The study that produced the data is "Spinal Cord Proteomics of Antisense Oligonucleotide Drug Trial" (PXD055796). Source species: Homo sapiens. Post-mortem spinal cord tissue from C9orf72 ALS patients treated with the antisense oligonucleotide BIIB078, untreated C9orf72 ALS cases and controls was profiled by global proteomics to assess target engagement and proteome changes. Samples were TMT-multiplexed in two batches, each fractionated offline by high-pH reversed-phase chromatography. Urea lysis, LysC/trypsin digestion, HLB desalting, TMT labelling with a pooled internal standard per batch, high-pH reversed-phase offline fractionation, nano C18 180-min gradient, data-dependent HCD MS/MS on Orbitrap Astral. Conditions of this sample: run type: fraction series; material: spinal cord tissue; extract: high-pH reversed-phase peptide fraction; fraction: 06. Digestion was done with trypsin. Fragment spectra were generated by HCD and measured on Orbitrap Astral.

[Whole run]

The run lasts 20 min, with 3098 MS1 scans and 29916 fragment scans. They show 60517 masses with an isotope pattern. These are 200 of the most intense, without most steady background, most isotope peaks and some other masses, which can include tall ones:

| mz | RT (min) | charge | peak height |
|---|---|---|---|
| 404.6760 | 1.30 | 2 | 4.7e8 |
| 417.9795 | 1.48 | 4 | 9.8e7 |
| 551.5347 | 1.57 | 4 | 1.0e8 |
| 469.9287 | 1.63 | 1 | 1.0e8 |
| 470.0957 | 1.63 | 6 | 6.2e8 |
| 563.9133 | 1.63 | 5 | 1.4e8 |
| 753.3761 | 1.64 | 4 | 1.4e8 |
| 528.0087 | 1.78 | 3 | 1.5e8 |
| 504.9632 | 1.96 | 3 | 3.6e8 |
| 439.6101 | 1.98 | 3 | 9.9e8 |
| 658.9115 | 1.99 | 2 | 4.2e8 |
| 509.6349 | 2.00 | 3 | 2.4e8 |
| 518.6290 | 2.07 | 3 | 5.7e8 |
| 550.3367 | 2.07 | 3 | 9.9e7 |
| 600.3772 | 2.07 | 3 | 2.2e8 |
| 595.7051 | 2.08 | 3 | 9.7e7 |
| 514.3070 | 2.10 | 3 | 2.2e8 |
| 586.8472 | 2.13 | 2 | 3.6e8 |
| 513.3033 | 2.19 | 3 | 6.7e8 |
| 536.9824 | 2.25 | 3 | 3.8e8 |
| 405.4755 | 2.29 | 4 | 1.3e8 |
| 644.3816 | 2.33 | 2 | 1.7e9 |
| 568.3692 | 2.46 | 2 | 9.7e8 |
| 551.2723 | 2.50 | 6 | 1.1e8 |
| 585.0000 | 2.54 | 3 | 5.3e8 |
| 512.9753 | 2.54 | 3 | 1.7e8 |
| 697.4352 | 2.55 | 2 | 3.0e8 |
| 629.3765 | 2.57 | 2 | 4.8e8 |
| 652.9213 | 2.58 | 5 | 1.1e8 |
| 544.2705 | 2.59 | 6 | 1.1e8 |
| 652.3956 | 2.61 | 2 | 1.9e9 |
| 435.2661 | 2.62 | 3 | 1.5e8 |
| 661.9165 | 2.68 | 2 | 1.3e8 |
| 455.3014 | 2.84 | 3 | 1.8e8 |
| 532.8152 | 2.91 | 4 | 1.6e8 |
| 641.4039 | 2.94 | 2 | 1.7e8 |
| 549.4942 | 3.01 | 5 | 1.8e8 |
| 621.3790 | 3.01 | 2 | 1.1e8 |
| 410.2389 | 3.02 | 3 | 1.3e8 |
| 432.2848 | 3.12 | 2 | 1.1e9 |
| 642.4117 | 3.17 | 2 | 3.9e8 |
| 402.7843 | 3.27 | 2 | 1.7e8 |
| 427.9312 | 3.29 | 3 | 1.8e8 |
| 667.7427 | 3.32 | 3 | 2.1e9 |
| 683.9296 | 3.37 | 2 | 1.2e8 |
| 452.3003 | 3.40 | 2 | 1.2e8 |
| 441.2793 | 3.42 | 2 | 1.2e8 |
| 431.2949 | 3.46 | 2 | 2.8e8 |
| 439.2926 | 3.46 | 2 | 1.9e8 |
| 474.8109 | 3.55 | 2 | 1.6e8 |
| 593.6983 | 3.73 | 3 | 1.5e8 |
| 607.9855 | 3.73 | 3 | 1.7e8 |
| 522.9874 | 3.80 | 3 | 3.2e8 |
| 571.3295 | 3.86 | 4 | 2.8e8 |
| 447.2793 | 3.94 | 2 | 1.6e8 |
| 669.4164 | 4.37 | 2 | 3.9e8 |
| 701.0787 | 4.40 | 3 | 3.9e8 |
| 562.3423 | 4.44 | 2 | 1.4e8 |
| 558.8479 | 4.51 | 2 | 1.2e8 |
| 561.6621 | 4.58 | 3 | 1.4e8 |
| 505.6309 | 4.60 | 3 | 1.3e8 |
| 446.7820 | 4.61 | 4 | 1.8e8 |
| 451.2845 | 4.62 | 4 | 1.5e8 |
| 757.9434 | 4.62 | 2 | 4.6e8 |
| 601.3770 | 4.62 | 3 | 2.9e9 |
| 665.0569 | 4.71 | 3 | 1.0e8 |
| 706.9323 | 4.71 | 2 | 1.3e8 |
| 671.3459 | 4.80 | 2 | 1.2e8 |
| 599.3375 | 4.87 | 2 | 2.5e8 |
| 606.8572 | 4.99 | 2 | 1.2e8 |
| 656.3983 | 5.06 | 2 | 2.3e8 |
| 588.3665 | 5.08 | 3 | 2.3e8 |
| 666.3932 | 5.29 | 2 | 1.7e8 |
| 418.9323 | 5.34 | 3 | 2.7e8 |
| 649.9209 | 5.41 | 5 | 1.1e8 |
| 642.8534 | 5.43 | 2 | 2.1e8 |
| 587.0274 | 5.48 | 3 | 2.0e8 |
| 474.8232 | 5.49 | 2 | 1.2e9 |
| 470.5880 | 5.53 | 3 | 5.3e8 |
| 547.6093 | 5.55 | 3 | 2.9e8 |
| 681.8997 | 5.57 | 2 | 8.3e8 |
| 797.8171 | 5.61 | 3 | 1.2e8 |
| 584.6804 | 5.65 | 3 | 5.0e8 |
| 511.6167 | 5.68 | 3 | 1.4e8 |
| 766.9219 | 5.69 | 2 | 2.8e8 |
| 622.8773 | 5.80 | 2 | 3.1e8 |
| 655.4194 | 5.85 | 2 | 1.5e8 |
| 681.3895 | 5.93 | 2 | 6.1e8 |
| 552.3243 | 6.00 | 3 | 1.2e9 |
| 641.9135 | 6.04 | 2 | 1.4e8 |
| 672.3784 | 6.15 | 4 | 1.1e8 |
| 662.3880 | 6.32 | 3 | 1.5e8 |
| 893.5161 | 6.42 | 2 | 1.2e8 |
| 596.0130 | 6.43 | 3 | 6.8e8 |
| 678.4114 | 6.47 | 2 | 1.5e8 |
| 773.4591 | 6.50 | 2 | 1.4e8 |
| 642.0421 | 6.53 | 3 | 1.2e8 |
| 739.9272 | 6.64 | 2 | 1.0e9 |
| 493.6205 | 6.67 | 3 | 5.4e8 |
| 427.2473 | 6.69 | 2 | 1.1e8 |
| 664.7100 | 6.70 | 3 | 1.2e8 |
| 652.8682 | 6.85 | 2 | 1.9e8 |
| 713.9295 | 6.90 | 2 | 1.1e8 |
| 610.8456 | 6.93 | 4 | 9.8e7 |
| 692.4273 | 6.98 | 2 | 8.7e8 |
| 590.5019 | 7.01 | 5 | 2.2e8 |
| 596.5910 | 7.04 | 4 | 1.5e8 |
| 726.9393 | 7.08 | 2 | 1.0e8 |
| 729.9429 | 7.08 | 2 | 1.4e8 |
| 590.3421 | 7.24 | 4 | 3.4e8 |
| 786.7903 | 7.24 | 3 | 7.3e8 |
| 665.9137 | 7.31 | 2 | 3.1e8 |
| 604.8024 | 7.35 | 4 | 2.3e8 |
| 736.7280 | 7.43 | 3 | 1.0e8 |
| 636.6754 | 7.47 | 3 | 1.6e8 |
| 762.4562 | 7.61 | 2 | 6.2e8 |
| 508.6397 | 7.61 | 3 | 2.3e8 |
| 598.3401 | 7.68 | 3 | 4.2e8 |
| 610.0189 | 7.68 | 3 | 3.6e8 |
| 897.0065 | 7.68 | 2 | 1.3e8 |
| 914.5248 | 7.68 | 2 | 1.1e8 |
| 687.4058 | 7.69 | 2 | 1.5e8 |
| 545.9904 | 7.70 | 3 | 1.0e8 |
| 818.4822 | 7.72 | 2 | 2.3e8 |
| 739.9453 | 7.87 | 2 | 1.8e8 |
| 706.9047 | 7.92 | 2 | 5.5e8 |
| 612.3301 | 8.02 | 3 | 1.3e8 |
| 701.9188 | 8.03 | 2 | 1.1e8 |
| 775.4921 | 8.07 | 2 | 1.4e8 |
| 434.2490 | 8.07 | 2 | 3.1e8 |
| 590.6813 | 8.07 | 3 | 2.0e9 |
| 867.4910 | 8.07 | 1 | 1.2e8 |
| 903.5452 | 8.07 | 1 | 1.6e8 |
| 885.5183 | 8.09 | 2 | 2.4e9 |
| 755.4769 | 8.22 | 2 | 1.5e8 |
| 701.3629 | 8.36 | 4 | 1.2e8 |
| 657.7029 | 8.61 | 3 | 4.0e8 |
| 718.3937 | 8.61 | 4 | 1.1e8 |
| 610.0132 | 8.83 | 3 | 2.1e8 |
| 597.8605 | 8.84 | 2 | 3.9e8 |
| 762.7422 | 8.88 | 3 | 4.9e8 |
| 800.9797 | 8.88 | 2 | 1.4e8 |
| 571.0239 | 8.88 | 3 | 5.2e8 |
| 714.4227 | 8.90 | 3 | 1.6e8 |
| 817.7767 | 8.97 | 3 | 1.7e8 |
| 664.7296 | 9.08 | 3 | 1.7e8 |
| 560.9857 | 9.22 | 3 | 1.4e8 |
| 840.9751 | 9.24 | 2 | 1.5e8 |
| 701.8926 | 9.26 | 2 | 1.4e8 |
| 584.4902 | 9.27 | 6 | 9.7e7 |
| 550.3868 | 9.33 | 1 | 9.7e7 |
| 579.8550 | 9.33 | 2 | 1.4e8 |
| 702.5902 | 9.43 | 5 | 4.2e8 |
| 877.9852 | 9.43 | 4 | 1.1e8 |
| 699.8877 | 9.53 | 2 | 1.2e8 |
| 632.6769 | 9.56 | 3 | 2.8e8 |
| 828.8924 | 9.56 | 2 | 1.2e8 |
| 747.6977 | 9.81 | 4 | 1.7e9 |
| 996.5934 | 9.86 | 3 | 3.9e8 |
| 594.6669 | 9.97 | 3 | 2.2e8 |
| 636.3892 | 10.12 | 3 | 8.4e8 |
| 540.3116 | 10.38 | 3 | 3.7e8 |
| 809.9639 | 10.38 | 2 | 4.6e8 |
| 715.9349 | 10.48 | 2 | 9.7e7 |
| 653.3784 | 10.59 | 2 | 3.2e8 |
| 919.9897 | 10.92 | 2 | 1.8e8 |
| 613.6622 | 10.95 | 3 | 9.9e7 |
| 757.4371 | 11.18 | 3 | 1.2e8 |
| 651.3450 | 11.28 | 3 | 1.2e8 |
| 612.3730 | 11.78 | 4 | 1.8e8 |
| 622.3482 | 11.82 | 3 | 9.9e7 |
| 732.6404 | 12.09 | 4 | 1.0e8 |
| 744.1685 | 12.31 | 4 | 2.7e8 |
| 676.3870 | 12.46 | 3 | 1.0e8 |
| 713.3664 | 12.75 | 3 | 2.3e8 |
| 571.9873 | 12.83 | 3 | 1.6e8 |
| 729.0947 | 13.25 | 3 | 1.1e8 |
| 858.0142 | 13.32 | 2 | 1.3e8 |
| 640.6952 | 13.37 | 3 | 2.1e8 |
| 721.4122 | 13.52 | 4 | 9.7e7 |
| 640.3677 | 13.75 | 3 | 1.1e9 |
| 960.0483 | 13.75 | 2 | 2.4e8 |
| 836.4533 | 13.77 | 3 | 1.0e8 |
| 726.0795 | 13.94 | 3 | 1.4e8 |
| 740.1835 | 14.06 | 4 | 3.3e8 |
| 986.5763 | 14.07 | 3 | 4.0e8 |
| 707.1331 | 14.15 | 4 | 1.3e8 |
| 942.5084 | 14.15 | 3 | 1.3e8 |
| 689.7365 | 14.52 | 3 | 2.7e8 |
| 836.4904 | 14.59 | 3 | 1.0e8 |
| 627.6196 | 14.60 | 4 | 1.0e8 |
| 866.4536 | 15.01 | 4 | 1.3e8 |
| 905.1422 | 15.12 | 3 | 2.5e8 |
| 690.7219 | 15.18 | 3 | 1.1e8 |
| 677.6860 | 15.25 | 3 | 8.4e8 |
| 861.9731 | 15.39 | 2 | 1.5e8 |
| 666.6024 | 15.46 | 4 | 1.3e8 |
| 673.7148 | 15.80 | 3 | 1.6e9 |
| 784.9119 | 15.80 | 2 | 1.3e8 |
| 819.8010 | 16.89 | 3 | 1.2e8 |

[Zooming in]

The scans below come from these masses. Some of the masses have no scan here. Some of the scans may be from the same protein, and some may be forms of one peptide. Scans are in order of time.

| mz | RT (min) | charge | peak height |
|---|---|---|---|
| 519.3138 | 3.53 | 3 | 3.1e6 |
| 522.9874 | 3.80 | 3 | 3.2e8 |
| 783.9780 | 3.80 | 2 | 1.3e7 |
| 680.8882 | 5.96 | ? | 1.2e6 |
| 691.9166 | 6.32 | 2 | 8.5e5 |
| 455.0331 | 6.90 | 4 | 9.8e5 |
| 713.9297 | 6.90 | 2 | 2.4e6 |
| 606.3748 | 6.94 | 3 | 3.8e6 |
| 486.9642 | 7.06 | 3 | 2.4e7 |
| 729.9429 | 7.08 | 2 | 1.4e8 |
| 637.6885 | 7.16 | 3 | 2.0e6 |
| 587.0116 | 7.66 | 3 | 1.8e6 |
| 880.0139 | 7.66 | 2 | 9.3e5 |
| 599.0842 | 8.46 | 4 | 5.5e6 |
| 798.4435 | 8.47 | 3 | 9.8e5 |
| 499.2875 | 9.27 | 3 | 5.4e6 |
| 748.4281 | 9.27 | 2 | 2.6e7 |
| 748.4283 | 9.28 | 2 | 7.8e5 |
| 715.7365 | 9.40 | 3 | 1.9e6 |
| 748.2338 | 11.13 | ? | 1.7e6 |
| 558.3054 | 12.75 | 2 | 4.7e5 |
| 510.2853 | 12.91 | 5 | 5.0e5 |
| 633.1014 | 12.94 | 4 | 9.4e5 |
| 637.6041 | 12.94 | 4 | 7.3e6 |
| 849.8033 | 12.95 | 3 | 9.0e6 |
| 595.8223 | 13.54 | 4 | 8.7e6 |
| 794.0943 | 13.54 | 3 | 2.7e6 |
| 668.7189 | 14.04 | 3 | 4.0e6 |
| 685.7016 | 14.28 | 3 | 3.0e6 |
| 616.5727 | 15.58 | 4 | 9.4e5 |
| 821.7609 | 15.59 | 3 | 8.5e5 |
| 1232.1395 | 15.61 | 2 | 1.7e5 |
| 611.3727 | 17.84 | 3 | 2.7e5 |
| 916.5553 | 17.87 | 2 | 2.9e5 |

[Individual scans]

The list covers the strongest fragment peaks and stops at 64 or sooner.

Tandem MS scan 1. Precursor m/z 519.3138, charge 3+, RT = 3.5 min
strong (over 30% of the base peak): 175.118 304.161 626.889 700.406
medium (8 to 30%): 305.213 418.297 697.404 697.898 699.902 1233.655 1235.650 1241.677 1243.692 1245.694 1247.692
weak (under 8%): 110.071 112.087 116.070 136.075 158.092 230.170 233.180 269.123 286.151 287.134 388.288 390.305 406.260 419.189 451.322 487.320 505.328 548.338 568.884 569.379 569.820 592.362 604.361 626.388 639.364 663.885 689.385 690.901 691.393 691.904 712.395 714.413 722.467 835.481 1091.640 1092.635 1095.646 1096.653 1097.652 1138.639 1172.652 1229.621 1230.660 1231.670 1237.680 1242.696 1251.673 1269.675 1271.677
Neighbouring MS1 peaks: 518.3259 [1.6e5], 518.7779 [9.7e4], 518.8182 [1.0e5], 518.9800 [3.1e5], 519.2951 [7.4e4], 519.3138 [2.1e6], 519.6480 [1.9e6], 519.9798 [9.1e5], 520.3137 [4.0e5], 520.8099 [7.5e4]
Ranking:
- [TMTpro]-ISSLK[TMTpro]DER | moderate, 65%
- [TMTpro]-LSSLK[TMTpro]DER | very weak, 30%
Source protein: a variant or close relative of Plectin (PLEC, Q15149)
Fragment annotation (best match): {"112.087": "imm R-NH3", "158.092": "y_1-NH3", "175.118": "y_1", "286.151": "y_2-H2O", "287.134": "y_2-NH3", "304.161": "y_2", "305.213": "whole tag", "390.305": "a_1", "418.297": "b_1", "419.189": "y_3", "487.320": "b_2-H2O", "505.328": "b_2", "548.338": "int. K[TMTpro]D", "569.379": "b_5++", "569.820": "y_7++", "592.362": "b_3", "626.889": "b_6++", "1138.639": "y_7"}

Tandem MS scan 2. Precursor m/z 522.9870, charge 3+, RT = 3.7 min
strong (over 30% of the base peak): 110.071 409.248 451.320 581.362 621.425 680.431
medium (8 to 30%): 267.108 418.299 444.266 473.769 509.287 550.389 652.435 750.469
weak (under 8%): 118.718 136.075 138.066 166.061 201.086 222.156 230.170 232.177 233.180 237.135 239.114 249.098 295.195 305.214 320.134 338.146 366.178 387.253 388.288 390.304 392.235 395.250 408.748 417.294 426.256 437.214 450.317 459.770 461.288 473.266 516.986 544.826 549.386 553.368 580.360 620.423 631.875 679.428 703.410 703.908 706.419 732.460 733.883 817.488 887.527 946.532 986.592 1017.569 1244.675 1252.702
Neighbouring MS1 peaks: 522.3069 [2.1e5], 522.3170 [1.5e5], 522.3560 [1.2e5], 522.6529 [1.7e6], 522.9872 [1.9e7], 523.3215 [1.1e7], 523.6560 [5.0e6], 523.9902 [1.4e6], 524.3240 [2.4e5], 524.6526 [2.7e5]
Ranking:
- [TMTpro]-LYVHEAVK[TMTpro] | very strong, 99%
Source protein: Plectin (PLEC, Q15149)
Fragment annotation: {"110.071": "imm H", "136.075": "imm Y", "201.086": "int. EA", "237.135": "int. VH", "239.114": "int. HE-CO", "249.098": "int. HE-H2O", "267.108": "int. HE", "305.214": "whole tag", "320.134": "int. HEA-H2O", "338.146": "int. HEA", "366.178": "int. VHE", "390.304": "a_1", "409.248": "b_4++", "418.299": "b_1", "437.214": "int. VHEA", "444.266": "y_5++", "451.320": "y_1", "473.769": "b_5++", "509.287": "b_6++", "516.986": "p-H2O+++", "550.389": "y_2", "553.368": "a_2", "581.362": "b_2", "621.425": "y_3", "652.435": "a_3", "680.431": "b_3", "732.460": "y_4-H2O", "750.469": "y_4", "817.488": "b_4", "887.527": "y_5", "946.532": "b_5", "986.592": "y_6", "1017.569": "b_6"}

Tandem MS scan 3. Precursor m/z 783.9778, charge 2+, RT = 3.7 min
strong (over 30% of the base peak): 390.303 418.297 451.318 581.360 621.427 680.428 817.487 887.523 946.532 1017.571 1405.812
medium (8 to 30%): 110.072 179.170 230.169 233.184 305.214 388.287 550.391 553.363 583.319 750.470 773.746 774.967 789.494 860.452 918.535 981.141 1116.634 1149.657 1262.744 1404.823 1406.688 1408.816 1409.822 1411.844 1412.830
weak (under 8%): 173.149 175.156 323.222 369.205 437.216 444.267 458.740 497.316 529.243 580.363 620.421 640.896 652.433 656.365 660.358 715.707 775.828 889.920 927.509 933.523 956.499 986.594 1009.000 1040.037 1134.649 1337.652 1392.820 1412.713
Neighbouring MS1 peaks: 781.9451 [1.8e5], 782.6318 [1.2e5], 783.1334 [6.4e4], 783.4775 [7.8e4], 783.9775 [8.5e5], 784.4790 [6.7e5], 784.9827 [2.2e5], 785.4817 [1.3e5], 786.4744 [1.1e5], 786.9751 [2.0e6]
Same neutral mass as scan 2, in a different charge state and at about the same time. The peaks in common include scan 2's b_6, y_1, y_2, y_3, y_4, y_5, y_5++ and y_6.
Ranking:
- [TMTpro]-LYVHEAVK[TMTpro] | very strong, 99%
Source protein: Plectin (PLEC, Q15149)
Fragment annotation: {"110.072": "imm H", "305.214": "whole tag", "390.303": "a_1", "418.297": "b_1", "437.216": "int. VHEA", "444.267": "y_5++", "451.318": "y_1", "529.243": "int. YVHE", "550.391": "y_2", "553.363": "a_2", "581.360": "b_2", "621.427": "y_3", "652.433": "a_3", "680.428": "b_3", "750.470": "y_4", "774.967": "p-H2O++", "789.494": "a_4", "817.487": "b_4", "887.523": "y_5", "918.535": "a_5", "946.532": "b_5", "986.594": "y_6", "1017.571": "b_6", "1116.634": "b_7", "1149.657": "y_7"}

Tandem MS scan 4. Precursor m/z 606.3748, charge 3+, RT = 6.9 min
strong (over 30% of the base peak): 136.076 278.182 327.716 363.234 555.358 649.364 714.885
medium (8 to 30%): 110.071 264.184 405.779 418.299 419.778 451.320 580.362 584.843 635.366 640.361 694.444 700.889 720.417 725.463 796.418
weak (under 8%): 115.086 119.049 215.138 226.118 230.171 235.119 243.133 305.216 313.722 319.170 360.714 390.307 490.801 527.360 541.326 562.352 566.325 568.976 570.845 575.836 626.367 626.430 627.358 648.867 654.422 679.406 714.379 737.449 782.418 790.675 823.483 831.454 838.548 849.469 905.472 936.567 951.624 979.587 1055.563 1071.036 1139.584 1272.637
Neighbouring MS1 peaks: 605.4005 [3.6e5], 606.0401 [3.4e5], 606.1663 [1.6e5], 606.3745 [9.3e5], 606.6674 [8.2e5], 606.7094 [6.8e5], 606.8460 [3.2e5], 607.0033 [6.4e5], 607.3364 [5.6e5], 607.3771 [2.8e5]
Ranking:
- [TMTpro]-LHVAILEREK[TMTpro] as its M+1 isotope | strong, 90%
Source protein: Plectin (PLEC, Q15149)
Fragment annotation: {"110.071": "imm H", "215.138": "int. LE-CO", "243.133": "int. LE", "278.182": "b_2++", "305.216": "whole tag", "327.716": "b_3++", "363.234": "b_4++", "390.307": "a_1", "418.299": "b_1", "419.778": "b_5++", "451.320": "y_1", "527.360": "a_2", "555.358": "b_2", "562.352": "y_2-H2O", "580.362": "y_2", "626.430": "a_3", "654.422": "b_3", "725.463": "b_4", "838.548": "b_5", "951.624": "b_6"}

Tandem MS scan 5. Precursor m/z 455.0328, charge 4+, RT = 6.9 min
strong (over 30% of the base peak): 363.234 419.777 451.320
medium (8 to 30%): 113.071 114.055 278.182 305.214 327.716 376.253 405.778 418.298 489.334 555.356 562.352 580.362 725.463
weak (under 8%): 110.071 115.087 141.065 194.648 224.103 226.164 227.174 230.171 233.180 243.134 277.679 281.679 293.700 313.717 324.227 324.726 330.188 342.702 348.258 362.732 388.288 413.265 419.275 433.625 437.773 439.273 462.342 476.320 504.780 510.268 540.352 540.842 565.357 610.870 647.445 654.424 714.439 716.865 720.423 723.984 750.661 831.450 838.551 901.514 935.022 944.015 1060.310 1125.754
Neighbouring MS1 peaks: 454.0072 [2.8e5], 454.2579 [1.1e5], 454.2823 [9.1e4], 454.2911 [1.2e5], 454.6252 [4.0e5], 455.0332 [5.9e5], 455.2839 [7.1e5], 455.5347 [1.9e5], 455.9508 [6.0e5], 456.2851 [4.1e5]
Ranking:
- [TMTpro]-LHVAILEREK[TMTpro] as its M+1 isotope | strong, 90%
Source protein: Plectin (PLEC, Q15149)
Fragment annotation: {"110.071": "imm H", "226.164": "y_1++", "227.174": "int. IL", "243.134": "int. LE", "278.182": "b_2++", "281.679": "y_2-H2O++", "305.214": "whole tag", "327.716": "b_3++", "363.234": "b_4++", "418.298": "b_1", "419.777": "b_5++", "451.320": "y_1", "476.320": "b_6++", "540.842": "b_7++", "555.356": "b_2", "562.352": "y_2-H2O", "580.362": "y_2", "654.424": "b_3", "725.463": "b_4", "838.551": "b_5"}

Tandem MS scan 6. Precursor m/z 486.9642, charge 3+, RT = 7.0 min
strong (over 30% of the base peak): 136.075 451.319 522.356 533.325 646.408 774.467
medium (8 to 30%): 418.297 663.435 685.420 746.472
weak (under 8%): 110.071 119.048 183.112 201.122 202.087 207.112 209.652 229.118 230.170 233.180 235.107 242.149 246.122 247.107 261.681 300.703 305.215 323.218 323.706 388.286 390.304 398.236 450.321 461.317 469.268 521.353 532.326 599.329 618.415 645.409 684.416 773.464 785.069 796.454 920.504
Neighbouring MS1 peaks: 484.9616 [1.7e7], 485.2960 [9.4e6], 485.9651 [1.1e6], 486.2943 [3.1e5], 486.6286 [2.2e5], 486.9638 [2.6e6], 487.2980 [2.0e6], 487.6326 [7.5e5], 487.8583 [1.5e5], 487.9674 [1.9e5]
Ranking:
- [TMTpro]-LDLQYAK[TMTpro] | very strong, 99%
Source protein: Plectin (PLEC, Q15149)
Fragment annotation: {"136.075": "imm Y", "201.122": "int. DL-CO", "207.112": "int. YA-CO", "229.118": "int. DL", "235.107": "int. YA", "242.149": "int. LQ", "261.681": "y_2++", "305.215": "whole tag", "390.304": "a_1", "418.297": "b_1", "451.319": "y_1", "522.356": "y_2", "533.325": "b_2", "618.415": "a_3", "646.408": "b_3", "685.420": "y_3", "746.472": "a_4", "774.467": "b_4", "796.454": "y_4-NH3", "920.504": "b_5-NH3"}

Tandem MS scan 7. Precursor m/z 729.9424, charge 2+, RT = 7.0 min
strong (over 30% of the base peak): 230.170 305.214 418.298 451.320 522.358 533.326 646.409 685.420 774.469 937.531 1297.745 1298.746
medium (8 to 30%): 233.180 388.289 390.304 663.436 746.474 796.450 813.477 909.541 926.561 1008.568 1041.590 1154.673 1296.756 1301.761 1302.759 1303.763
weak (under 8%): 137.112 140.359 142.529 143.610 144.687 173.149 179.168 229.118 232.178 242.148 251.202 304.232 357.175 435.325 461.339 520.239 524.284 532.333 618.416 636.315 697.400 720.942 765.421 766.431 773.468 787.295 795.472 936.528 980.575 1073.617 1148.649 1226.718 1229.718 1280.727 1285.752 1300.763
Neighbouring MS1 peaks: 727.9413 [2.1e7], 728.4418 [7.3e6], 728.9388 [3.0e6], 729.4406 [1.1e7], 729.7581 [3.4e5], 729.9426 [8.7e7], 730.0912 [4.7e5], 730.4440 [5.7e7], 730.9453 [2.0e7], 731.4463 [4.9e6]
Same neutral mass as scan 6, at another charge and at about the same time. The peaks in common include that scan's b_1, b_2, b_3, b_4, y_1, y_2 and y_3.
Ranking:
- [TMTpro]-LDLQYAK[TMTpro] | very strong, 99%
Source protein: Plectin (PLEC, Q15149)
Fragment annotation: {"229.118": "int. DL", "242.148": "int. LQ", "305.214": "whole tag", "357.175": "int. DLQ", "390.304": "a_1", "418.298": "b_1", "451.320": "y_1", "520.239": "int. DLQY", "522.358": "y_2", "533.326": "b_2", "618.416": "a_3", "646.409": "b_3", "685.420": "y_3", "720.942": "p-H2O++", "746.474": "a_4", "774.469": "b_4", "795.472": "y_4-H2O", "796.450": "y_4-NH3", "813.477": "y_4", "909.541": "y_5-NH3", "926.561": "y_5", "937.531": "b_5", "980.575": "a_6", "1008.568": "b_6", "1041.590": "y_6"}

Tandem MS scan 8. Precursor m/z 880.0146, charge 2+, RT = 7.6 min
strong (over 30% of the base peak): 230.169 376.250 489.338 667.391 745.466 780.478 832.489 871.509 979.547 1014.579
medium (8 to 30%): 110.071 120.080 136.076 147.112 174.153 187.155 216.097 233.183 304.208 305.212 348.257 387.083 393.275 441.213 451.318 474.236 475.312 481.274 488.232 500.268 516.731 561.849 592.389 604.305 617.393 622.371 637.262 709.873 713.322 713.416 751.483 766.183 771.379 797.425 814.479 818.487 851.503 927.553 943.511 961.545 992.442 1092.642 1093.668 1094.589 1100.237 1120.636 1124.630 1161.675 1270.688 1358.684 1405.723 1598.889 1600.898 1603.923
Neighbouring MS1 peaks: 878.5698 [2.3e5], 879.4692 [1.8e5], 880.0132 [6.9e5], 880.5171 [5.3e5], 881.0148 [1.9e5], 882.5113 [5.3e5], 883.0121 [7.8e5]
Ranking:
- [TMTpro]-ALQQSFLSEK[TMTpro] | very strong, 99%
Source protein: Plectin (PLEC, Q15149)
Fragment annotation: {"120.080": "imm F", "216.097": "int. QS", "305.212": "whole tag", "348.257": "a_1", "376.250": "b_1", "451.318": "y_1", "489.338": "b_2", "617.393": "b_3", "667.391": "y_3", "745.466": "b_4", "780.478": "y_4", "814.479": "b_5-H2O", "832.489": "b_5", "871.509": "p-NH3++", "927.553": "y_5", "961.545": "b_6-H2O", "979.547": "b_6", "1014.579": "y_6", "1092.642": "b_7", "1124.630": "y_7-H2O", "1161.675": "b_8-H2O", "1270.688": "y_8"}

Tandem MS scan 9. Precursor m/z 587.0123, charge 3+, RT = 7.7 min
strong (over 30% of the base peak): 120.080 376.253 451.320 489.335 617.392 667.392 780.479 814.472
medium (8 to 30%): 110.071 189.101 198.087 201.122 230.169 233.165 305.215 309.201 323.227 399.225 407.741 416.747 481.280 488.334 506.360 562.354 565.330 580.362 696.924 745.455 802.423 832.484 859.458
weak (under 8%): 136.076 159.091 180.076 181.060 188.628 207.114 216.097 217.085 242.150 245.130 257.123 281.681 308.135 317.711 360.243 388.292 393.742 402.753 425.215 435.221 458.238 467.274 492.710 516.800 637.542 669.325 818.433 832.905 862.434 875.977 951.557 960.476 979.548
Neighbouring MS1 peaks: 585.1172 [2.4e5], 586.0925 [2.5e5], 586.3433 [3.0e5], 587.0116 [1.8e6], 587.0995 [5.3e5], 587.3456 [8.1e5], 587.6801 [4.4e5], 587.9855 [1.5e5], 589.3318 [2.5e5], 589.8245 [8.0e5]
The same neutral mass as scan 8, at another charge and at about the same time. Shared peaks include that scan's b_2, b_3, b_4, b_5, b_6, y_1, y_3 and y_4.
Ranking:
- [TMTpro]-ALQQSFLSEK[TMTpro] | very strong, 99%
Source protein: Plectin (PLEC, Q15149)
Fragment annotation: {"120.080": "imm F", "198.087": "int. QS-H2O", "201.122": "int. LS", "216.097": "int. QS", "242.150": "int. LQ", "257.123": "int. QQ", "281.681": "y_2-H2O++", "305.215": "whole tag", "376.253": "b_1", "435.221": "int. SFLS", "451.320": "y_1", "489.335": "b_2", "562.354": "y_2-H2O", "580.362": "y_2", "617.392": "b_3", "667.392": "y_3", "745.455": "b_4", "780.479": "y_4", "814.472": "b_5-H2O", "832.484": "b_5", "951.557": "a_6", "979.548": "b_6"}

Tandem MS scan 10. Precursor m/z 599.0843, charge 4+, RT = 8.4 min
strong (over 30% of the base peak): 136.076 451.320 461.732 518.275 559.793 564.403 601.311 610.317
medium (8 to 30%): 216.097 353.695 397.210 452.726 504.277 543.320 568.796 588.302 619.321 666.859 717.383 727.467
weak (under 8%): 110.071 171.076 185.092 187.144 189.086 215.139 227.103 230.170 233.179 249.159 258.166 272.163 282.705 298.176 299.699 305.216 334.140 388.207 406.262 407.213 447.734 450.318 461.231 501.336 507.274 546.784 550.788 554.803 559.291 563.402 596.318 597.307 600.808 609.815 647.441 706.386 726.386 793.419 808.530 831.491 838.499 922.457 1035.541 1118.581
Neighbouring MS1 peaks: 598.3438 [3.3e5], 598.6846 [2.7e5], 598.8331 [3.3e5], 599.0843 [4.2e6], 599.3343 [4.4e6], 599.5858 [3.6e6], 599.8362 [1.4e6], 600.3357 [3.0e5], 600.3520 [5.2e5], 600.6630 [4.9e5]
Ranking:
- [TMTpro]-THYSELTTLTSQYIK[TMTpro] | very strong, 99%
Source protein: Plectin (PLEC, Q15149)
Fragment annotation: {"110.071": "imm H", "136.076": "imm Y", "171.076": "int. TS-H2O", "187.144": "int. LT-CO", "189.086": "int. TS", "215.139": "int. LT", "216.097": "int. SQ", "272.163": "b_2++", "282.705": "y_2++", "305.216": "whole tag", "353.695": "b_3++", "388.207": "b_4-H2O++", "397.210": "b_4++", "406.262": "b_1", "451.320": "y_1", "452.726": "b_5-H2O++", "461.732": "b_5++", "518.275": "b_6++", "543.320": "b_2", "559.793": "b_7-H2O++", "564.403": "y_2", "568.796": "b_7++", "610.317": "b_8-H2O++", "619.321": "b_8++", "666.859": "b_9-H2O++", "706.386": "b_3", "717.383": "b_10-H2O++", "726.386": "b_10++", "727.467": "y_3", "793.419": "b_4", "838.499": "y_4-NH3", "922.457": "b_5", "1035.541": "b_6", "1118.581": "b_7-H2O"}

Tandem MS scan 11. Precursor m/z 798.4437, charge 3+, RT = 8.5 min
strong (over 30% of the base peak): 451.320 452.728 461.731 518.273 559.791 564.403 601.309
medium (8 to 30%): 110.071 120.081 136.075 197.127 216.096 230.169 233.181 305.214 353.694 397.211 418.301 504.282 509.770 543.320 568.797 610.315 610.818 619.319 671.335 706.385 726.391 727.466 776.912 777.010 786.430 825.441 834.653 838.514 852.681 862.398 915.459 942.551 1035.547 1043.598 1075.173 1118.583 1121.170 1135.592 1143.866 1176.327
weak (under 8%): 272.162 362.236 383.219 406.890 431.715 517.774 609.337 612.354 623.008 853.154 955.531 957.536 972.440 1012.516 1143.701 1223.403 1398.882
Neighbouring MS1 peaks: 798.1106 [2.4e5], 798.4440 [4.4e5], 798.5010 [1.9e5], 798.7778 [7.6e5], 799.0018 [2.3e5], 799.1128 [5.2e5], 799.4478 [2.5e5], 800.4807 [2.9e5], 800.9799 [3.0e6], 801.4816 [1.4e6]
Same neutral mass as scan 10, in a different charge state and at about the same time. Shared peaks include that scan's b_6, b_6++, b_7++, b_8++, b_10++, y_1, y_2 and y_3.
Ranking:
- [TMTpro]-THYSELTTLTSQYIK[TMTpro] | very strong, 99%
Source protein: Plectin (PLEC, Q15149)
Fragment annotation: {"110.071": "imm H", "136.075": "imm Y", "216.096": "int. SQ", "272.162": "b_2++", "305.214": "whole tag", "353.694": "b_3++", "397.211": "b_4++", "451.320": "y_1", "452.728": "b_5-H2O++", "461.731": "b_5++", "518.273": "b_6++", "543.320": "b_2", "559.791": "b_7-H2O++", "564.403": "y_2", "568.797": "b_7++", "610.315": "b_8-H2O++", "610.818": "b_8-H2O++ isotope", "619.319": "b_8++", "706.385": "b_3", "726.391": "b_10++", "727.466": "y_3", "915.459": "b_13++", "942.551": "y_5", "1035.547": "b_6", "1043.598": "y_6", "1118.583": "b_7-H2O"}

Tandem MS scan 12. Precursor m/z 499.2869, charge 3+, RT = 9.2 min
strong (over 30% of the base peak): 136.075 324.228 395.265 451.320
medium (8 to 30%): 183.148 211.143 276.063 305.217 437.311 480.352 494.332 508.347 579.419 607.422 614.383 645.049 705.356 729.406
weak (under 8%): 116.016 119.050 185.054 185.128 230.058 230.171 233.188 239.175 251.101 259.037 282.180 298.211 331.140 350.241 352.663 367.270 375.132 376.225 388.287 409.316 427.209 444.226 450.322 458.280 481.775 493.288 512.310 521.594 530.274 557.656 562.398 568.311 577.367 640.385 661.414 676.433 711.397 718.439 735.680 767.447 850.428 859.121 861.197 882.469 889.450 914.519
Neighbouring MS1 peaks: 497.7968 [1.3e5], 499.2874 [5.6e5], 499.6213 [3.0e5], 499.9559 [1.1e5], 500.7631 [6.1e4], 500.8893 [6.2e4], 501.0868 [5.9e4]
Ranking:
- LPLLAVC[Carbamidomethyl]DYK[TMTpro] | very strong, 99%
Source protein: Plectin (PLEC, Q15149)
Fragment annotation: {"136.075": "imm Y", "183.148": "a_2", "185.128": "int. LA", "211.143": "b_2", "276.063": "int. C[Carbamidomethyl]D", "298.211": "int. LLA", "305.217": "whole tag", "324.228": "b_3", "331.140": "int. AVC[Carbamidomethyl]", "375.132": "int. VC[Carbamidomethyl]D", "395.265": "int. PLLA", "409.316": "a_4", "437.311": "b_4", "444.226": "int. LAVC[Carbamidomethyl]", "451.320": "y_1", "480.352": "a_5", "493.288": "p-H2O+++", "494.332": "int. PLLAV", "508.347": "b_5", "530.274": "y_6++", "579.419": "a_6", "607.422": "b_6", "614.383": "y_2", "711.397": "y_3-H2O", "729.406": "y_3", "767.447": "b_7", "882.469": "b_8", "889.450": "y_4"}

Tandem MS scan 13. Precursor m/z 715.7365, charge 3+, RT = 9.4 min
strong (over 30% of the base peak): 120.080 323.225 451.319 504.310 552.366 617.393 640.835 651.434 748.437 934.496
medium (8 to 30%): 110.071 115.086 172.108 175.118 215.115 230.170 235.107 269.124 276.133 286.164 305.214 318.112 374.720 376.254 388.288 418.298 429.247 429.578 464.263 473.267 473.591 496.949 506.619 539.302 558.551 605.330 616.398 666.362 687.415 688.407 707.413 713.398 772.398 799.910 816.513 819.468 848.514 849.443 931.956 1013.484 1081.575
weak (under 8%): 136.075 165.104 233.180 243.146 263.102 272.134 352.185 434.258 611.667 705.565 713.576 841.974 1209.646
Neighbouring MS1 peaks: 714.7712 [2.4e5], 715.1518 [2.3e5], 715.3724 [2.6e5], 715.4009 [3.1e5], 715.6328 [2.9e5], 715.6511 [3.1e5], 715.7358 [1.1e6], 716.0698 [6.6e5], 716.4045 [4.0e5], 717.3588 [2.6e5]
Ranking:
- [TMTpro]-AQLMADFQ[Deamidated]AGRVTK[TMTpro] | moderate, 80%
- [TMTpro]-AQLMADFQAGRVTK[TMTpro] as its M+1 isotope | very weak, 5%
Source protein: Plectin (PLEC, Q15149)
Fragment annotation (best match): {"120.080": "imm F", "235.107": "int. DF-CO", "263.102": "int. DF", "305.214": "whole tag", "318.112": "int. MAD", "376.254": "b_1", "451.319": "y_1", "504.310": "b_2", "552.366": "y_2", "617.393": "b_3", "651.434": "y_3", "748.437": "b_4", "819.468": "b_5", "934.496": "b_6", "1081.575": "b_7"}

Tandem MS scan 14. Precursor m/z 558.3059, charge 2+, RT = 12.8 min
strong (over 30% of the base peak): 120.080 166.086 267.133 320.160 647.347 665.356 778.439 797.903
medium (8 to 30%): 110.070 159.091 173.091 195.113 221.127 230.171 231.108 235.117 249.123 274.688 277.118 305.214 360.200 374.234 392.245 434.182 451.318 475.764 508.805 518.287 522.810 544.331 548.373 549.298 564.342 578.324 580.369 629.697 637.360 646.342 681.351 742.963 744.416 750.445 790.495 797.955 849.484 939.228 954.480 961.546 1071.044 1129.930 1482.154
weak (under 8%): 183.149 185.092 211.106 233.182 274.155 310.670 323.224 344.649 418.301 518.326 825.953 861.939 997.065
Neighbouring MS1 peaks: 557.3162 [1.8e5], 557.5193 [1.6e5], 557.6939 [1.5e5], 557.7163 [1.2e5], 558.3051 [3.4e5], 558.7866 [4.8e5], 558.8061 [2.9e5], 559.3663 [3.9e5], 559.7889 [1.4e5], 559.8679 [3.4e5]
Ranking:
- [TMTpro]-SWSLATF | very strong, 99%
Source protein: Plectin (PLEC, Q15149)
Fragment annotation: {"120.080": "imm F", "159.091": "imm W", "166.086": "y_1", "173.091": "int. AT", "249.123": "y_2-H2O", "267.133": "y_2", "305.214": "whole tag", "320.160": "y_3-H2O", "392.245": "b_1", "549.298": "p-H2O++", "578.324": "b_2", "637.360": "a_3", "647.347": "b_3-H2O", "665.356": "b_3", "750.445": "a_4", "778.439": "b_4", "849.484": "b_5"}

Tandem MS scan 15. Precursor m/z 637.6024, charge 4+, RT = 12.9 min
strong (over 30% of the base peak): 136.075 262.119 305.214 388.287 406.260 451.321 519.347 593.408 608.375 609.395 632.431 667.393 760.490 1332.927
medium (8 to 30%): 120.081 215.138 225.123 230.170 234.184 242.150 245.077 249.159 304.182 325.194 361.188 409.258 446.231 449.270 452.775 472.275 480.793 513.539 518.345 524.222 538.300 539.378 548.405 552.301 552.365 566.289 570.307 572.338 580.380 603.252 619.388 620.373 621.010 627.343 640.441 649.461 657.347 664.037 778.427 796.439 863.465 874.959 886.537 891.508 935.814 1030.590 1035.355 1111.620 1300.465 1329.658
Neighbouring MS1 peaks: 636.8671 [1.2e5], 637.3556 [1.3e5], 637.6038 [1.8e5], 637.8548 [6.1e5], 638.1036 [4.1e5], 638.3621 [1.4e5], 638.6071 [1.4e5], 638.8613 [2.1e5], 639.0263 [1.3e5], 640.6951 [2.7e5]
Ranking:
- [TMTpro]-TLLQGSGC[Carbamidomethyl]LAGIYLEDTK[TMTpro] | strong, 90%
Source protein: Plectin (PLEC, Q15149)
Fragment annotation: {"136.075": "imm Y", "242.150": "int. LAG", "305.214": "whole tag", "325.194": "y_3-H2O++", "406.260": "b_1", "451.321": "y_1", "519.347": "b_2", "552.365": "y_2", "632.431": "b_3", "667.393": "y_3", "760.490": "b_4", "778.427": "y_4-H2O", "796.439": "y_4", "886.537": "b_6-H2O", "891.508": "y_5-H2O"}

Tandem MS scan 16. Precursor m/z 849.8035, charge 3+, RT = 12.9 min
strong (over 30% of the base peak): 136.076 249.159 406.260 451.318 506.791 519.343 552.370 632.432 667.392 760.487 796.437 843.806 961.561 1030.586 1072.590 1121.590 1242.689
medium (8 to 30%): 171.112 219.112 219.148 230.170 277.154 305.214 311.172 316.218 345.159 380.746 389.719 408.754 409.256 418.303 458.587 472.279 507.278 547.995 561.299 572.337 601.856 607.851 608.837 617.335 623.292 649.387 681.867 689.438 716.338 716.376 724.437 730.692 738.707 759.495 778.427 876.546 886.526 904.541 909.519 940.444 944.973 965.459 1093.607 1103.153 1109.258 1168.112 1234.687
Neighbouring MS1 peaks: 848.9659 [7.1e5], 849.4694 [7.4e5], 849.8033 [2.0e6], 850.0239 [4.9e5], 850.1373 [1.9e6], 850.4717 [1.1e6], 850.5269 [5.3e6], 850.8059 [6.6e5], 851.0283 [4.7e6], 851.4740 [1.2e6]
Same neutral mass as scan 15, at another charge and at about the same time. The peaks in common include that scan's b_1, b_2, b_3, b_4, y_1, y_2, y_3 and y_4.
Ranking:
- [TMTpro]-TLLQGSGC[Carbamidomethyl]LAGIYLEDTK[TMTpro] | very strong, 99%
Source protein: Plectin (PLEC, Q15149)
Fragment annotation: {"136.076": "imm Y", "171.112": "int. GI", "249.159": "int. IY-CO", "277.154": "int. IY", "305.214": "whole tag", "345.159": "int. C[Carbamidomethyl]LA", "389.719": "y_4-H2O++", "406.260": "b_1", "451.318": "y_1", "519.343": "b_2", "552.370": "y_2", "632.432": "b_3", "649.387": "y_3-H2O", "667.392": "y_3", "760.487": "b_4", "778.427": "y_4-H2O", "796.437": "y_4", "843.806": "p-H2O+++", "876.546": "a_6", "886.526": "b_6-H2O", "904.541": "b_6", "909.519": "y_5", "961.561": "b_7", "1072.590": "y_6", "1121.590": "b_8", "1234.687": "b_9", "1242.689": "y_8"}

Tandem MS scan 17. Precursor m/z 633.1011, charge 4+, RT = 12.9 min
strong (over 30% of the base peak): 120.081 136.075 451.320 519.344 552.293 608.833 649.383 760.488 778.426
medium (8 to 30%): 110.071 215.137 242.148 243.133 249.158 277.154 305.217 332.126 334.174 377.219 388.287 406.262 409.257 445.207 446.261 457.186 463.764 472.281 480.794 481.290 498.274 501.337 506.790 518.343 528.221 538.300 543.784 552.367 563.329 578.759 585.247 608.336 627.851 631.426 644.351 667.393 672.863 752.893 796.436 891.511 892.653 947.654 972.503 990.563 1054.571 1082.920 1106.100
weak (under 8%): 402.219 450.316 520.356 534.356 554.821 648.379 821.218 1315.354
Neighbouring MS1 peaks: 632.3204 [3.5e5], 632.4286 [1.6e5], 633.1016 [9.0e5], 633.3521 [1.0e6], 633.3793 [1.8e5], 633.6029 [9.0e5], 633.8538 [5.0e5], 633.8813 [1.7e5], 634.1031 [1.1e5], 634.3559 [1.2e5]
Ranking:
- [TMTpro]-TLLQGS[Dehydrated]GC[Carbamidomethyl]LAGIYLEDTK[TMTpro] | very weak, 35%
Source protein: Plectin (PLEC, Q15149), if the peptide is right
Fragment annotation: {"136.075": "imm Y", "215.137": "int. LE-CO", "242.148": "int. LQ", "243.133": "int. LE", "249.158": "int. IY-CO", "277.154": "int. IY", "305.217": "whole tag", "334.174": "int. GIY", "406.262": "b_1", "446.261": "y_5-H2O++", "451.320": "y_1", "501.337": "b_2-H2O", "519.344": "b_2", "534.356": "y_2-H2O", "552.367": "y_2", "649.383": "y_3-H2O", "667.393": "y_3", "760.488": "b_4", "778.426": "y_4-H2O", "796.436": "y_4", "891.511": "y_5-H2O", "1054.571": "y_6-H2O"}

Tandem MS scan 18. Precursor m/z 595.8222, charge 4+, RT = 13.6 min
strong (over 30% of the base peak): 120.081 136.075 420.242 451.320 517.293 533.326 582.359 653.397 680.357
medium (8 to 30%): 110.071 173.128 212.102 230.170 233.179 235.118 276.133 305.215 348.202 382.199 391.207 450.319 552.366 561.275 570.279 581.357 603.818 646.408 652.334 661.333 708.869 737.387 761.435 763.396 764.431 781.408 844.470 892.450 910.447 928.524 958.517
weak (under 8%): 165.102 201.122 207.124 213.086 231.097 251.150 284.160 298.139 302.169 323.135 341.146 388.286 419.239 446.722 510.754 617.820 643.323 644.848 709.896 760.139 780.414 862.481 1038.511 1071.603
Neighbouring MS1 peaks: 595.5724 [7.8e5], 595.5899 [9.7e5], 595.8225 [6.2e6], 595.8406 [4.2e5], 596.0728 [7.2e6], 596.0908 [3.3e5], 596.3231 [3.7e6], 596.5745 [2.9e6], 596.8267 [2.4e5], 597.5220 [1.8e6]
Ranking:
- [TMTpro]-DPYTEQTISLFQAMK[TMTpro] | very strong, 99%
Source protein: Plectin (PLEC, Q15149)
Fragment annotation: {"120.081": "imm F", "136.075": "imm Y", "173.128": "int. IS-CO", "201.122": "int. IS", "213.086": "int. TE-H2O", "231.097": "int. TE", "276.133": "int. FQ", "284.160": "int. TIS-H2O", "302.169": "int. TIS", "305.215": "whole tag", "420.242": "b_1", "451.320": "y_1", "517.293": "b_2", "582.359": "y_2", "653.397": "y_3", "680.357": "b_3", "763.396": "b_4-H2O", "764.431": "y_4-NH3", "781.408": "b_4", "910.447": "b_5", "928.524": "y_5", "1038.511": "b_6"}
Likely also present: [TMTpro]-DLLDTVLPHLYNETK[TMTpro], charge 4, m/z 595.59; its peaks: b_2 533.326, y_2 552.366, b_3 646.408, b_4 761.435, b_5 862.481, y_5 958.517, y_6 1071.603

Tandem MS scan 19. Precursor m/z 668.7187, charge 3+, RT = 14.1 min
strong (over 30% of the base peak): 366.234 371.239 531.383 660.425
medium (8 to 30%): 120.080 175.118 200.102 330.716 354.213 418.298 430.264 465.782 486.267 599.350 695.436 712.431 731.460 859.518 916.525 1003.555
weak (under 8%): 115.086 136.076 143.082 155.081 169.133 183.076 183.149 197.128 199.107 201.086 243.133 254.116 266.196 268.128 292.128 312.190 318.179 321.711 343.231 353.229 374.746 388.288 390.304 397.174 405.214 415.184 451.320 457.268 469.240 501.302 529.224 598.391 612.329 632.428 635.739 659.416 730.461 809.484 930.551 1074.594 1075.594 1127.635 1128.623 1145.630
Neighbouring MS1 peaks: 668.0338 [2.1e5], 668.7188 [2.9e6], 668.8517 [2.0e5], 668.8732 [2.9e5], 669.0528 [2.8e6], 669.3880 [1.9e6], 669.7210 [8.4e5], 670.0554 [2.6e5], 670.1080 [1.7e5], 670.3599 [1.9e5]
Ranking:
- [TMTpro]-LLEAQAASGFLLDPVR | very strong, 99%
Source protein: Plectin (PLEC, Q15149)
Fragment annotation: {"115.086": "int. AA-CO", "120.080": "imm F", "143.082": "int. AA", "169.133": "int. PV-CO", "175.118": "y_1", "183.076": "int. EA-H2O", "197.128": "int. PV", "200.102": "int. AQ", "201.086": "int. EA", "243.133": "int. LE", "292.128": "int. SGF", "318.179": "int. GFL", "353.229": "y_3-H2O", "354.213": "y_3-NH3", "371.239": "y_3", "390.304": "a_1", "405.214": "int. SGFL", "418.298": "b_1", "469.240": "y_4-NH3", "486.267": "y_4", "531.383": "b_2", "599.350": "y_5", "632.428": "a_3", "660.425": "b_3", "712.431": "y_6", "731.460": "b_4", "859.518": "b_5", "916.525": "y_8", "930.551": "b_6", "1003.555": "y_9", "1074.594": "y_10", "1075.594": "y_10 isotope", "1127.635": "b_9-H2O", "1128.623": "b_9-NH3"}

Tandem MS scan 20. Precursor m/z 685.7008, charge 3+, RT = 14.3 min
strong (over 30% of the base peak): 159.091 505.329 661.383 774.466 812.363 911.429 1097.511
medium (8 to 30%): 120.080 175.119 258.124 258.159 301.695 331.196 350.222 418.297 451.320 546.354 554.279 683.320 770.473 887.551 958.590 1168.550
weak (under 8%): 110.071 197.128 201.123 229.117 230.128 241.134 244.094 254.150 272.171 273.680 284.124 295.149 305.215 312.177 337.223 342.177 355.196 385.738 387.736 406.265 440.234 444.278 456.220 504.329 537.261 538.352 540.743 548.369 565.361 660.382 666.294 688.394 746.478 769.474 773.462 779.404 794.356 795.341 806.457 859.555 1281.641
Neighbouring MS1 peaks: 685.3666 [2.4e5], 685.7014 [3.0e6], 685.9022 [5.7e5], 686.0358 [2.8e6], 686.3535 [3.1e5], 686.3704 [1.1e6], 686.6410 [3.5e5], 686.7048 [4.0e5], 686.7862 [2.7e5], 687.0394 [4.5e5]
Ranking:
- [TMTpro]-LQDLLAWVEENQHR | very strong, 99%
Source protein: Plectin (PLEC, Q15149)
Fragment annotation: {"110.071": "imm H", "159.091": "imm W", "175.119": "y_1", "201.123": "int. DL-CO", "229.117": "int. DL", "230.128": "int. AW-CO", "244.094": "int. QD", "258.124": "int. AW", "295.149": "y_2-NH3", "305.215": "whole tag", "312.177": "y_2", "418.297": "b_1", "440.234": "y_3", "456.220": "y_7++", "540.743": "y_8-NH3++", "546.354": "b_2", "554.279": "y_4", "661.383": "b_3", "666.294": "y_5-NH3", "683.320": "y_5", "774.466": "b_4", "794.356": "y_6-H2O", "795.341": "y_6-NH3", "812.363": "y_6", "859.555": "a_5", "887.551": "b_5", "911.429": "y_7", "958.590": "b_6", "1097.511": "y_8", "1168.550": "y_9", "1281.641": "y_10"}

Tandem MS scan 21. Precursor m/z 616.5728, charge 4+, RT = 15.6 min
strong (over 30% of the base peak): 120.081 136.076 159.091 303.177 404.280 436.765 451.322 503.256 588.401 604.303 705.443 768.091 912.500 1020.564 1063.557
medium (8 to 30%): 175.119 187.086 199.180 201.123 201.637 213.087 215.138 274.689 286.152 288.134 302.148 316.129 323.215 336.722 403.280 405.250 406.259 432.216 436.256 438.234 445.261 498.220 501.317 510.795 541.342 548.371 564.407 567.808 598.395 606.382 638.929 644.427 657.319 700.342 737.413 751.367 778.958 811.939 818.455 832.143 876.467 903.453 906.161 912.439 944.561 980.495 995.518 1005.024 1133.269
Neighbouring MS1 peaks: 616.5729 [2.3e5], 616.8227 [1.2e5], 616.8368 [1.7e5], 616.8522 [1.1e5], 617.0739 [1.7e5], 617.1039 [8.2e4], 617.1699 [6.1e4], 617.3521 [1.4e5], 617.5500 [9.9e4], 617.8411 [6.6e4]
Ranking:
- [TMTpro]-TVTVWELISSEYFTAEQR | very strong, 99%
Source protein: Plectin (PLEC, Q15149)
Fragment annotation: {"120.081": "imm F", "136.076": "imm Y", "159.091": "imm W", "175.119": "y_1", "286.152": "y_2-NH3", "303.177": "y_2", "406.259": "b_1", "432.216": "y_3", "503.256": "y_4", "604.303": "y_5", "606.382": "b_3", "705.443": "b_4", "751.367": "y_6", "1020.564": "b_6"}

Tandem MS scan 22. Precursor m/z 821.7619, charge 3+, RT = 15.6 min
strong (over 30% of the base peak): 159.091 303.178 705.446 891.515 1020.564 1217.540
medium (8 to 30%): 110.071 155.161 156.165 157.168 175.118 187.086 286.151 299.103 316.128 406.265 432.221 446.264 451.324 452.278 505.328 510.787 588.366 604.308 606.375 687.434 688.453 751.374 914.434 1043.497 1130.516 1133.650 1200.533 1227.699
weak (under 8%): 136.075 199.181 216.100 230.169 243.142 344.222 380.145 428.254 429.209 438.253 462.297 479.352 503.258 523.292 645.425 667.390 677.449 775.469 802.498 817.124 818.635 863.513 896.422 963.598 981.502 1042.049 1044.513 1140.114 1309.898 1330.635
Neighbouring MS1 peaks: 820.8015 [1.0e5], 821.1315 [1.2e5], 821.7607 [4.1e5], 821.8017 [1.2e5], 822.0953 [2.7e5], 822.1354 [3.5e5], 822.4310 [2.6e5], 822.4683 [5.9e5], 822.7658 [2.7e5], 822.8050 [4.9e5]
The same neutral mass as scan 21, in a different charge state and at about the same time. Recurring here: that scan's b_4, b_6, y_1, y_2, y_3, y_4, y_5 and y_6.
Ranking:
- [TMTpro]-TVTVWELISSEYFTAEQR | very strong, 99%
Source protein: Plectin (PLEC, Q15149)
Fragment annotation: {"136.075": "imm Y", "159.091": "imm W", "175.118": "y_1", "286.151": "y_2-NH3", "303.178": "y_2", "316.128": "int. WE", "380.145": "int. SEY", "406.265": "b_1", "432.221": "y_3", "503.258": "y_4", "505.328": "b_2", "588.366": "b_3-H2O", "604.308": "y_5", "606.375": "b_3", "677.449": "a_4", "687.434": "b_4-H2O", "705.446": "b_4", "751.374": "y_6", "891.515": "b_5", "896.422": "y_7-H2O", "914.434": "y_7", "1020.564": "b_6", "1043.497": "y_8", "1130.516": "y_9", "1133.650": "b_7", "1200.533": "y_10-NH3", "1217.540": "y_10", "1330.635": "y_11"}

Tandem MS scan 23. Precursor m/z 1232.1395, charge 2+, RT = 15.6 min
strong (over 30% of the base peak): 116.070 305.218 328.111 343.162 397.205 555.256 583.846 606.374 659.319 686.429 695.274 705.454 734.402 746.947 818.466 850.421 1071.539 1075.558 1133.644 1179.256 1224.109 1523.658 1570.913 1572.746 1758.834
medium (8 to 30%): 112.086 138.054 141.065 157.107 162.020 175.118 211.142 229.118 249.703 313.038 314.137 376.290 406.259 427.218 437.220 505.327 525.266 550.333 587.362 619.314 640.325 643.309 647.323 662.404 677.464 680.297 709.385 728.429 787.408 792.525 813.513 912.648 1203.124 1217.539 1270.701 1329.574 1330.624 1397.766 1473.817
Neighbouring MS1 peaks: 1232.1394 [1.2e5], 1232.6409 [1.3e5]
Same neutral mass as scan 22, at another charge and at about the same time. Shared peaks include scan 22's b_1, b_2, b_3, b_4, b_7, y_1, y_10 and y_11.
Ranking:
- [TMTpro]-TVTVWELISSEYFTAEQR | strong, 90%
Source protein: Plectin (PLEC, Q15149)
Fragment annotation: {"112.086": "imm R-NH3", "157.107": "y_1-H2O", "175.118": "y_1", "406.259": "b_1", "505.327": "b_2", "606.374": "b_3", "705.454": "b_4", "1133.644": "b_7", "1217.539": "y_10", "1330.624": "y_11", "1572.746": "y_13", "1758.834": "y_14"}

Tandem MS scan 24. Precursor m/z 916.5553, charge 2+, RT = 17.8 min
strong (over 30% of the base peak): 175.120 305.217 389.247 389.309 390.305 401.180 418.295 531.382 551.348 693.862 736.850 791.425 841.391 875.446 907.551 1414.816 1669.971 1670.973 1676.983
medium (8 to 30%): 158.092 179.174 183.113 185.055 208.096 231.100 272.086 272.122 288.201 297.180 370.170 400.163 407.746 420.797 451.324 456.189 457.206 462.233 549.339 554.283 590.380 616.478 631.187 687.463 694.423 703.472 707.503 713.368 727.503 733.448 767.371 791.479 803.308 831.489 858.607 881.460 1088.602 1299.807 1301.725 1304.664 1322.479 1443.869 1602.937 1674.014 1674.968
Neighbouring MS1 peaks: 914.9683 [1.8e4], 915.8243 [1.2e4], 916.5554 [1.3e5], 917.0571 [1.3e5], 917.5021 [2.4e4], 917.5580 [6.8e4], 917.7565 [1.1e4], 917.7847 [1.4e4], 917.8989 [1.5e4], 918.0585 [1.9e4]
Ranking:
- [TMTpro]-ILITIVEEVETLR | very strong, 99%
Source protein: Plectin (PLEC, Q15149)
Fragment annotation: {"158.092": "y_1-NH3", "175.120": "y_1", "288.201": "y_2", "389.247": "y_3", "390.305": "a_1", "418.295": "b_1", "531.382": "b_2", "616.478": "a_3", "727.503": "b_4-H2O", "858.607": "b_5", "875.446": "y_7", "907.551": "p-H2O++", "1301.725": "y_11", "1414.816": "y_12", "1443.869": "b_10"}

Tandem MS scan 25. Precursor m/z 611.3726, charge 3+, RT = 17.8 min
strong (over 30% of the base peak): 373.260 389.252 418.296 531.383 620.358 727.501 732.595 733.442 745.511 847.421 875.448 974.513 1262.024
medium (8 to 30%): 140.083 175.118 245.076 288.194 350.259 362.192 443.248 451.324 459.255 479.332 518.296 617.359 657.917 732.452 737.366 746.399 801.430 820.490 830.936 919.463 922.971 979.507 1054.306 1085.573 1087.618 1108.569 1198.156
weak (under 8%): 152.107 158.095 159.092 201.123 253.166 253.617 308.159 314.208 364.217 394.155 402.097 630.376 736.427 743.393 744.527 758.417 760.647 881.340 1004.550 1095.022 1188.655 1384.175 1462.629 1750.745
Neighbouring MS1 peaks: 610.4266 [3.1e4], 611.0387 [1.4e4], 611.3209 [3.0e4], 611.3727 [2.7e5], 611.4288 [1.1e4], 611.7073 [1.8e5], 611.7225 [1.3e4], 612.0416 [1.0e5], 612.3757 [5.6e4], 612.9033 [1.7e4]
Same neutral mass as scan 24, in a different charge state and at about the same time. The peaks in common include scan 24's b_1, b_2, y_1, y_3 and y_7.
Ranking:
- [TMTpro]-ILITIVEEVETLR | very strong, 99%
Source protein: Plectin (PLEC, Q15149)
Fragment annotation: {"158.095": "y_1-NH3", "175.118": "y_1", "314.208": "int. TIV", "389.252": "y_3", "418.296": "b_1", "443.248": "int. TIVE", "518.296": "y_4", "531.383": "b_2", "617.359": "y_5", "727.501": "b_4-H2O", "745.511": "b_4", "746.399": "y_6", "875.448": "y_7", "974.513": "y_8", "1087.618": "y_9", "1188.655": "y_10"}

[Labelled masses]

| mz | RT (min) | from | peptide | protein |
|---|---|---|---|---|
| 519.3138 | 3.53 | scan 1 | [TMTpro]-ISSLK[TMTpro]DER (I or L uncertain) | a variant or close relative of PLEC |
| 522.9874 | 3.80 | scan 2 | [TMTpro]-LYVHEAVK[TMTpro] | PLEC |
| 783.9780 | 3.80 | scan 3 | [TMTpro]-LYVHEAVK[TMTpro] | PLEC |
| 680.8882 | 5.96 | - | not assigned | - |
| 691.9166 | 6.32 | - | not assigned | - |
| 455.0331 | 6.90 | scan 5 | [TMTpro]-LHVAILEREK[TMTpro] as its M+1 isotope | PLEC |
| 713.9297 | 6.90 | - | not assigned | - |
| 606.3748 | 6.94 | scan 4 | [TMTpro]-LHVAILEREK[TMTpro] as its M+1 isotope | PLEC |
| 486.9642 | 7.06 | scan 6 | [TMTpro]-LDLQYAK[TMTpro] | PLEC |
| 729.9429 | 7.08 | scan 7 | [TMTpro]-LDLQYAK[TMTpro] | PLEC |
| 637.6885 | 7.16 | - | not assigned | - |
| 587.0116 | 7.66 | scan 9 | [TMTpro]-ALQQSFLSEK[TMTpro] | PLEC |
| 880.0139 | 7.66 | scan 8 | [TMTpro]-ALQQSFLSEK[TMTpro] | PLEC |
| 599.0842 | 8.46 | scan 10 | [TMTpro]-THYSELTTLTSQYIK[TMTpro] | PLEC |
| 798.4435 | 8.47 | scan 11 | [TMTpro]-THYSELTTLTSQYIK[TMTpro] | PLEC |
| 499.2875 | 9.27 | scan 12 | LPLLAVC[Carbamidomethyl]DYK[TMTpro] | PLEC |
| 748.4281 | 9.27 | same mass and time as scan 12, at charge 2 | LPLLAVC[Carbamidomethyl]DYK[TMTpro] | PLEC |
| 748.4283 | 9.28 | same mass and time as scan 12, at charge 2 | LPLLAVC[Carbamidomethyl]DYK[TMTpro] | PLEC |
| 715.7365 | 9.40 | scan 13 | [TMTpro]-AQLMADFQ[Deamidated]AGRVTK[TMTpro] (uncertain) | PLEC |
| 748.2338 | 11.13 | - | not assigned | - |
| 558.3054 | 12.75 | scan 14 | [TMTpro]-SWSLATF | PLEC |
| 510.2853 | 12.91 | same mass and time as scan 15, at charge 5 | [TMTpro]-TLLQGSGC[Carbamidomethyl]LAGIYLEDTK[TMTpro] | PLEC |
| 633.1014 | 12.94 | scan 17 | [TMTpro]-TLLQGS[Dehydrated]GC[Carbamidomethyl]LAGIYLEDTK[TMTpro] (only a guess) | PLEC, if the peptide is right |
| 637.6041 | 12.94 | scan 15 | [TMTpro]-TLLQGSGC[Carbamidomethyl]LAGIYLEDTK[TMTpro] | PLEC |
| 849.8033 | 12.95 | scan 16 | [TMTpro]-TLLQGSGC[Carbamidomethyl]LAGIYLEDTK[TMTpro] | PLEC |
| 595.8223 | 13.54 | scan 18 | [TMTpro]-DPYTEQTISLFQAMK[TMTpro] | PLEC |
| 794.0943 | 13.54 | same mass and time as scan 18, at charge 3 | [TMTpro]-DPYTEQTISLFQAMK[TMTpro] | PLEC |
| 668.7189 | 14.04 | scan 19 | [TMTpro]-LLEAQAASGFLLDPVR | PLEC |
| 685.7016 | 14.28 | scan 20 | [TMTpro]-LQDLLAWVEENQHR | PLEC |
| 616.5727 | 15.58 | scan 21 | [TMTpro]-TVTVWELISSEYFTAEQR | PLEC |
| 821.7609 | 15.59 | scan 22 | [TMTpro]-TVTVWELISSEYFTAEQR | PLEC |
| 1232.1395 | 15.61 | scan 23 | [TMTpro]-TVTVWELISSEYFTAEQR | PLEC |
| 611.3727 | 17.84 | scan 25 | [TMTpro]-ILITIVEEVETLR | PLEC |
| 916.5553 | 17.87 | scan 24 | [TMTpro]-ILITIVEEVETLR | PLEC |

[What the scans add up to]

- Scans 1, 2, 3, 4, 5, 6, 7, 8, 9, 10, 11, 12, 13, 14, 15, 16, 18, 19, 20, 21, 22, 23, 24 and 25: 15 peptides of Plectin (PLEC, Q15149) or of its close relatives. Scan 17 may belong here too.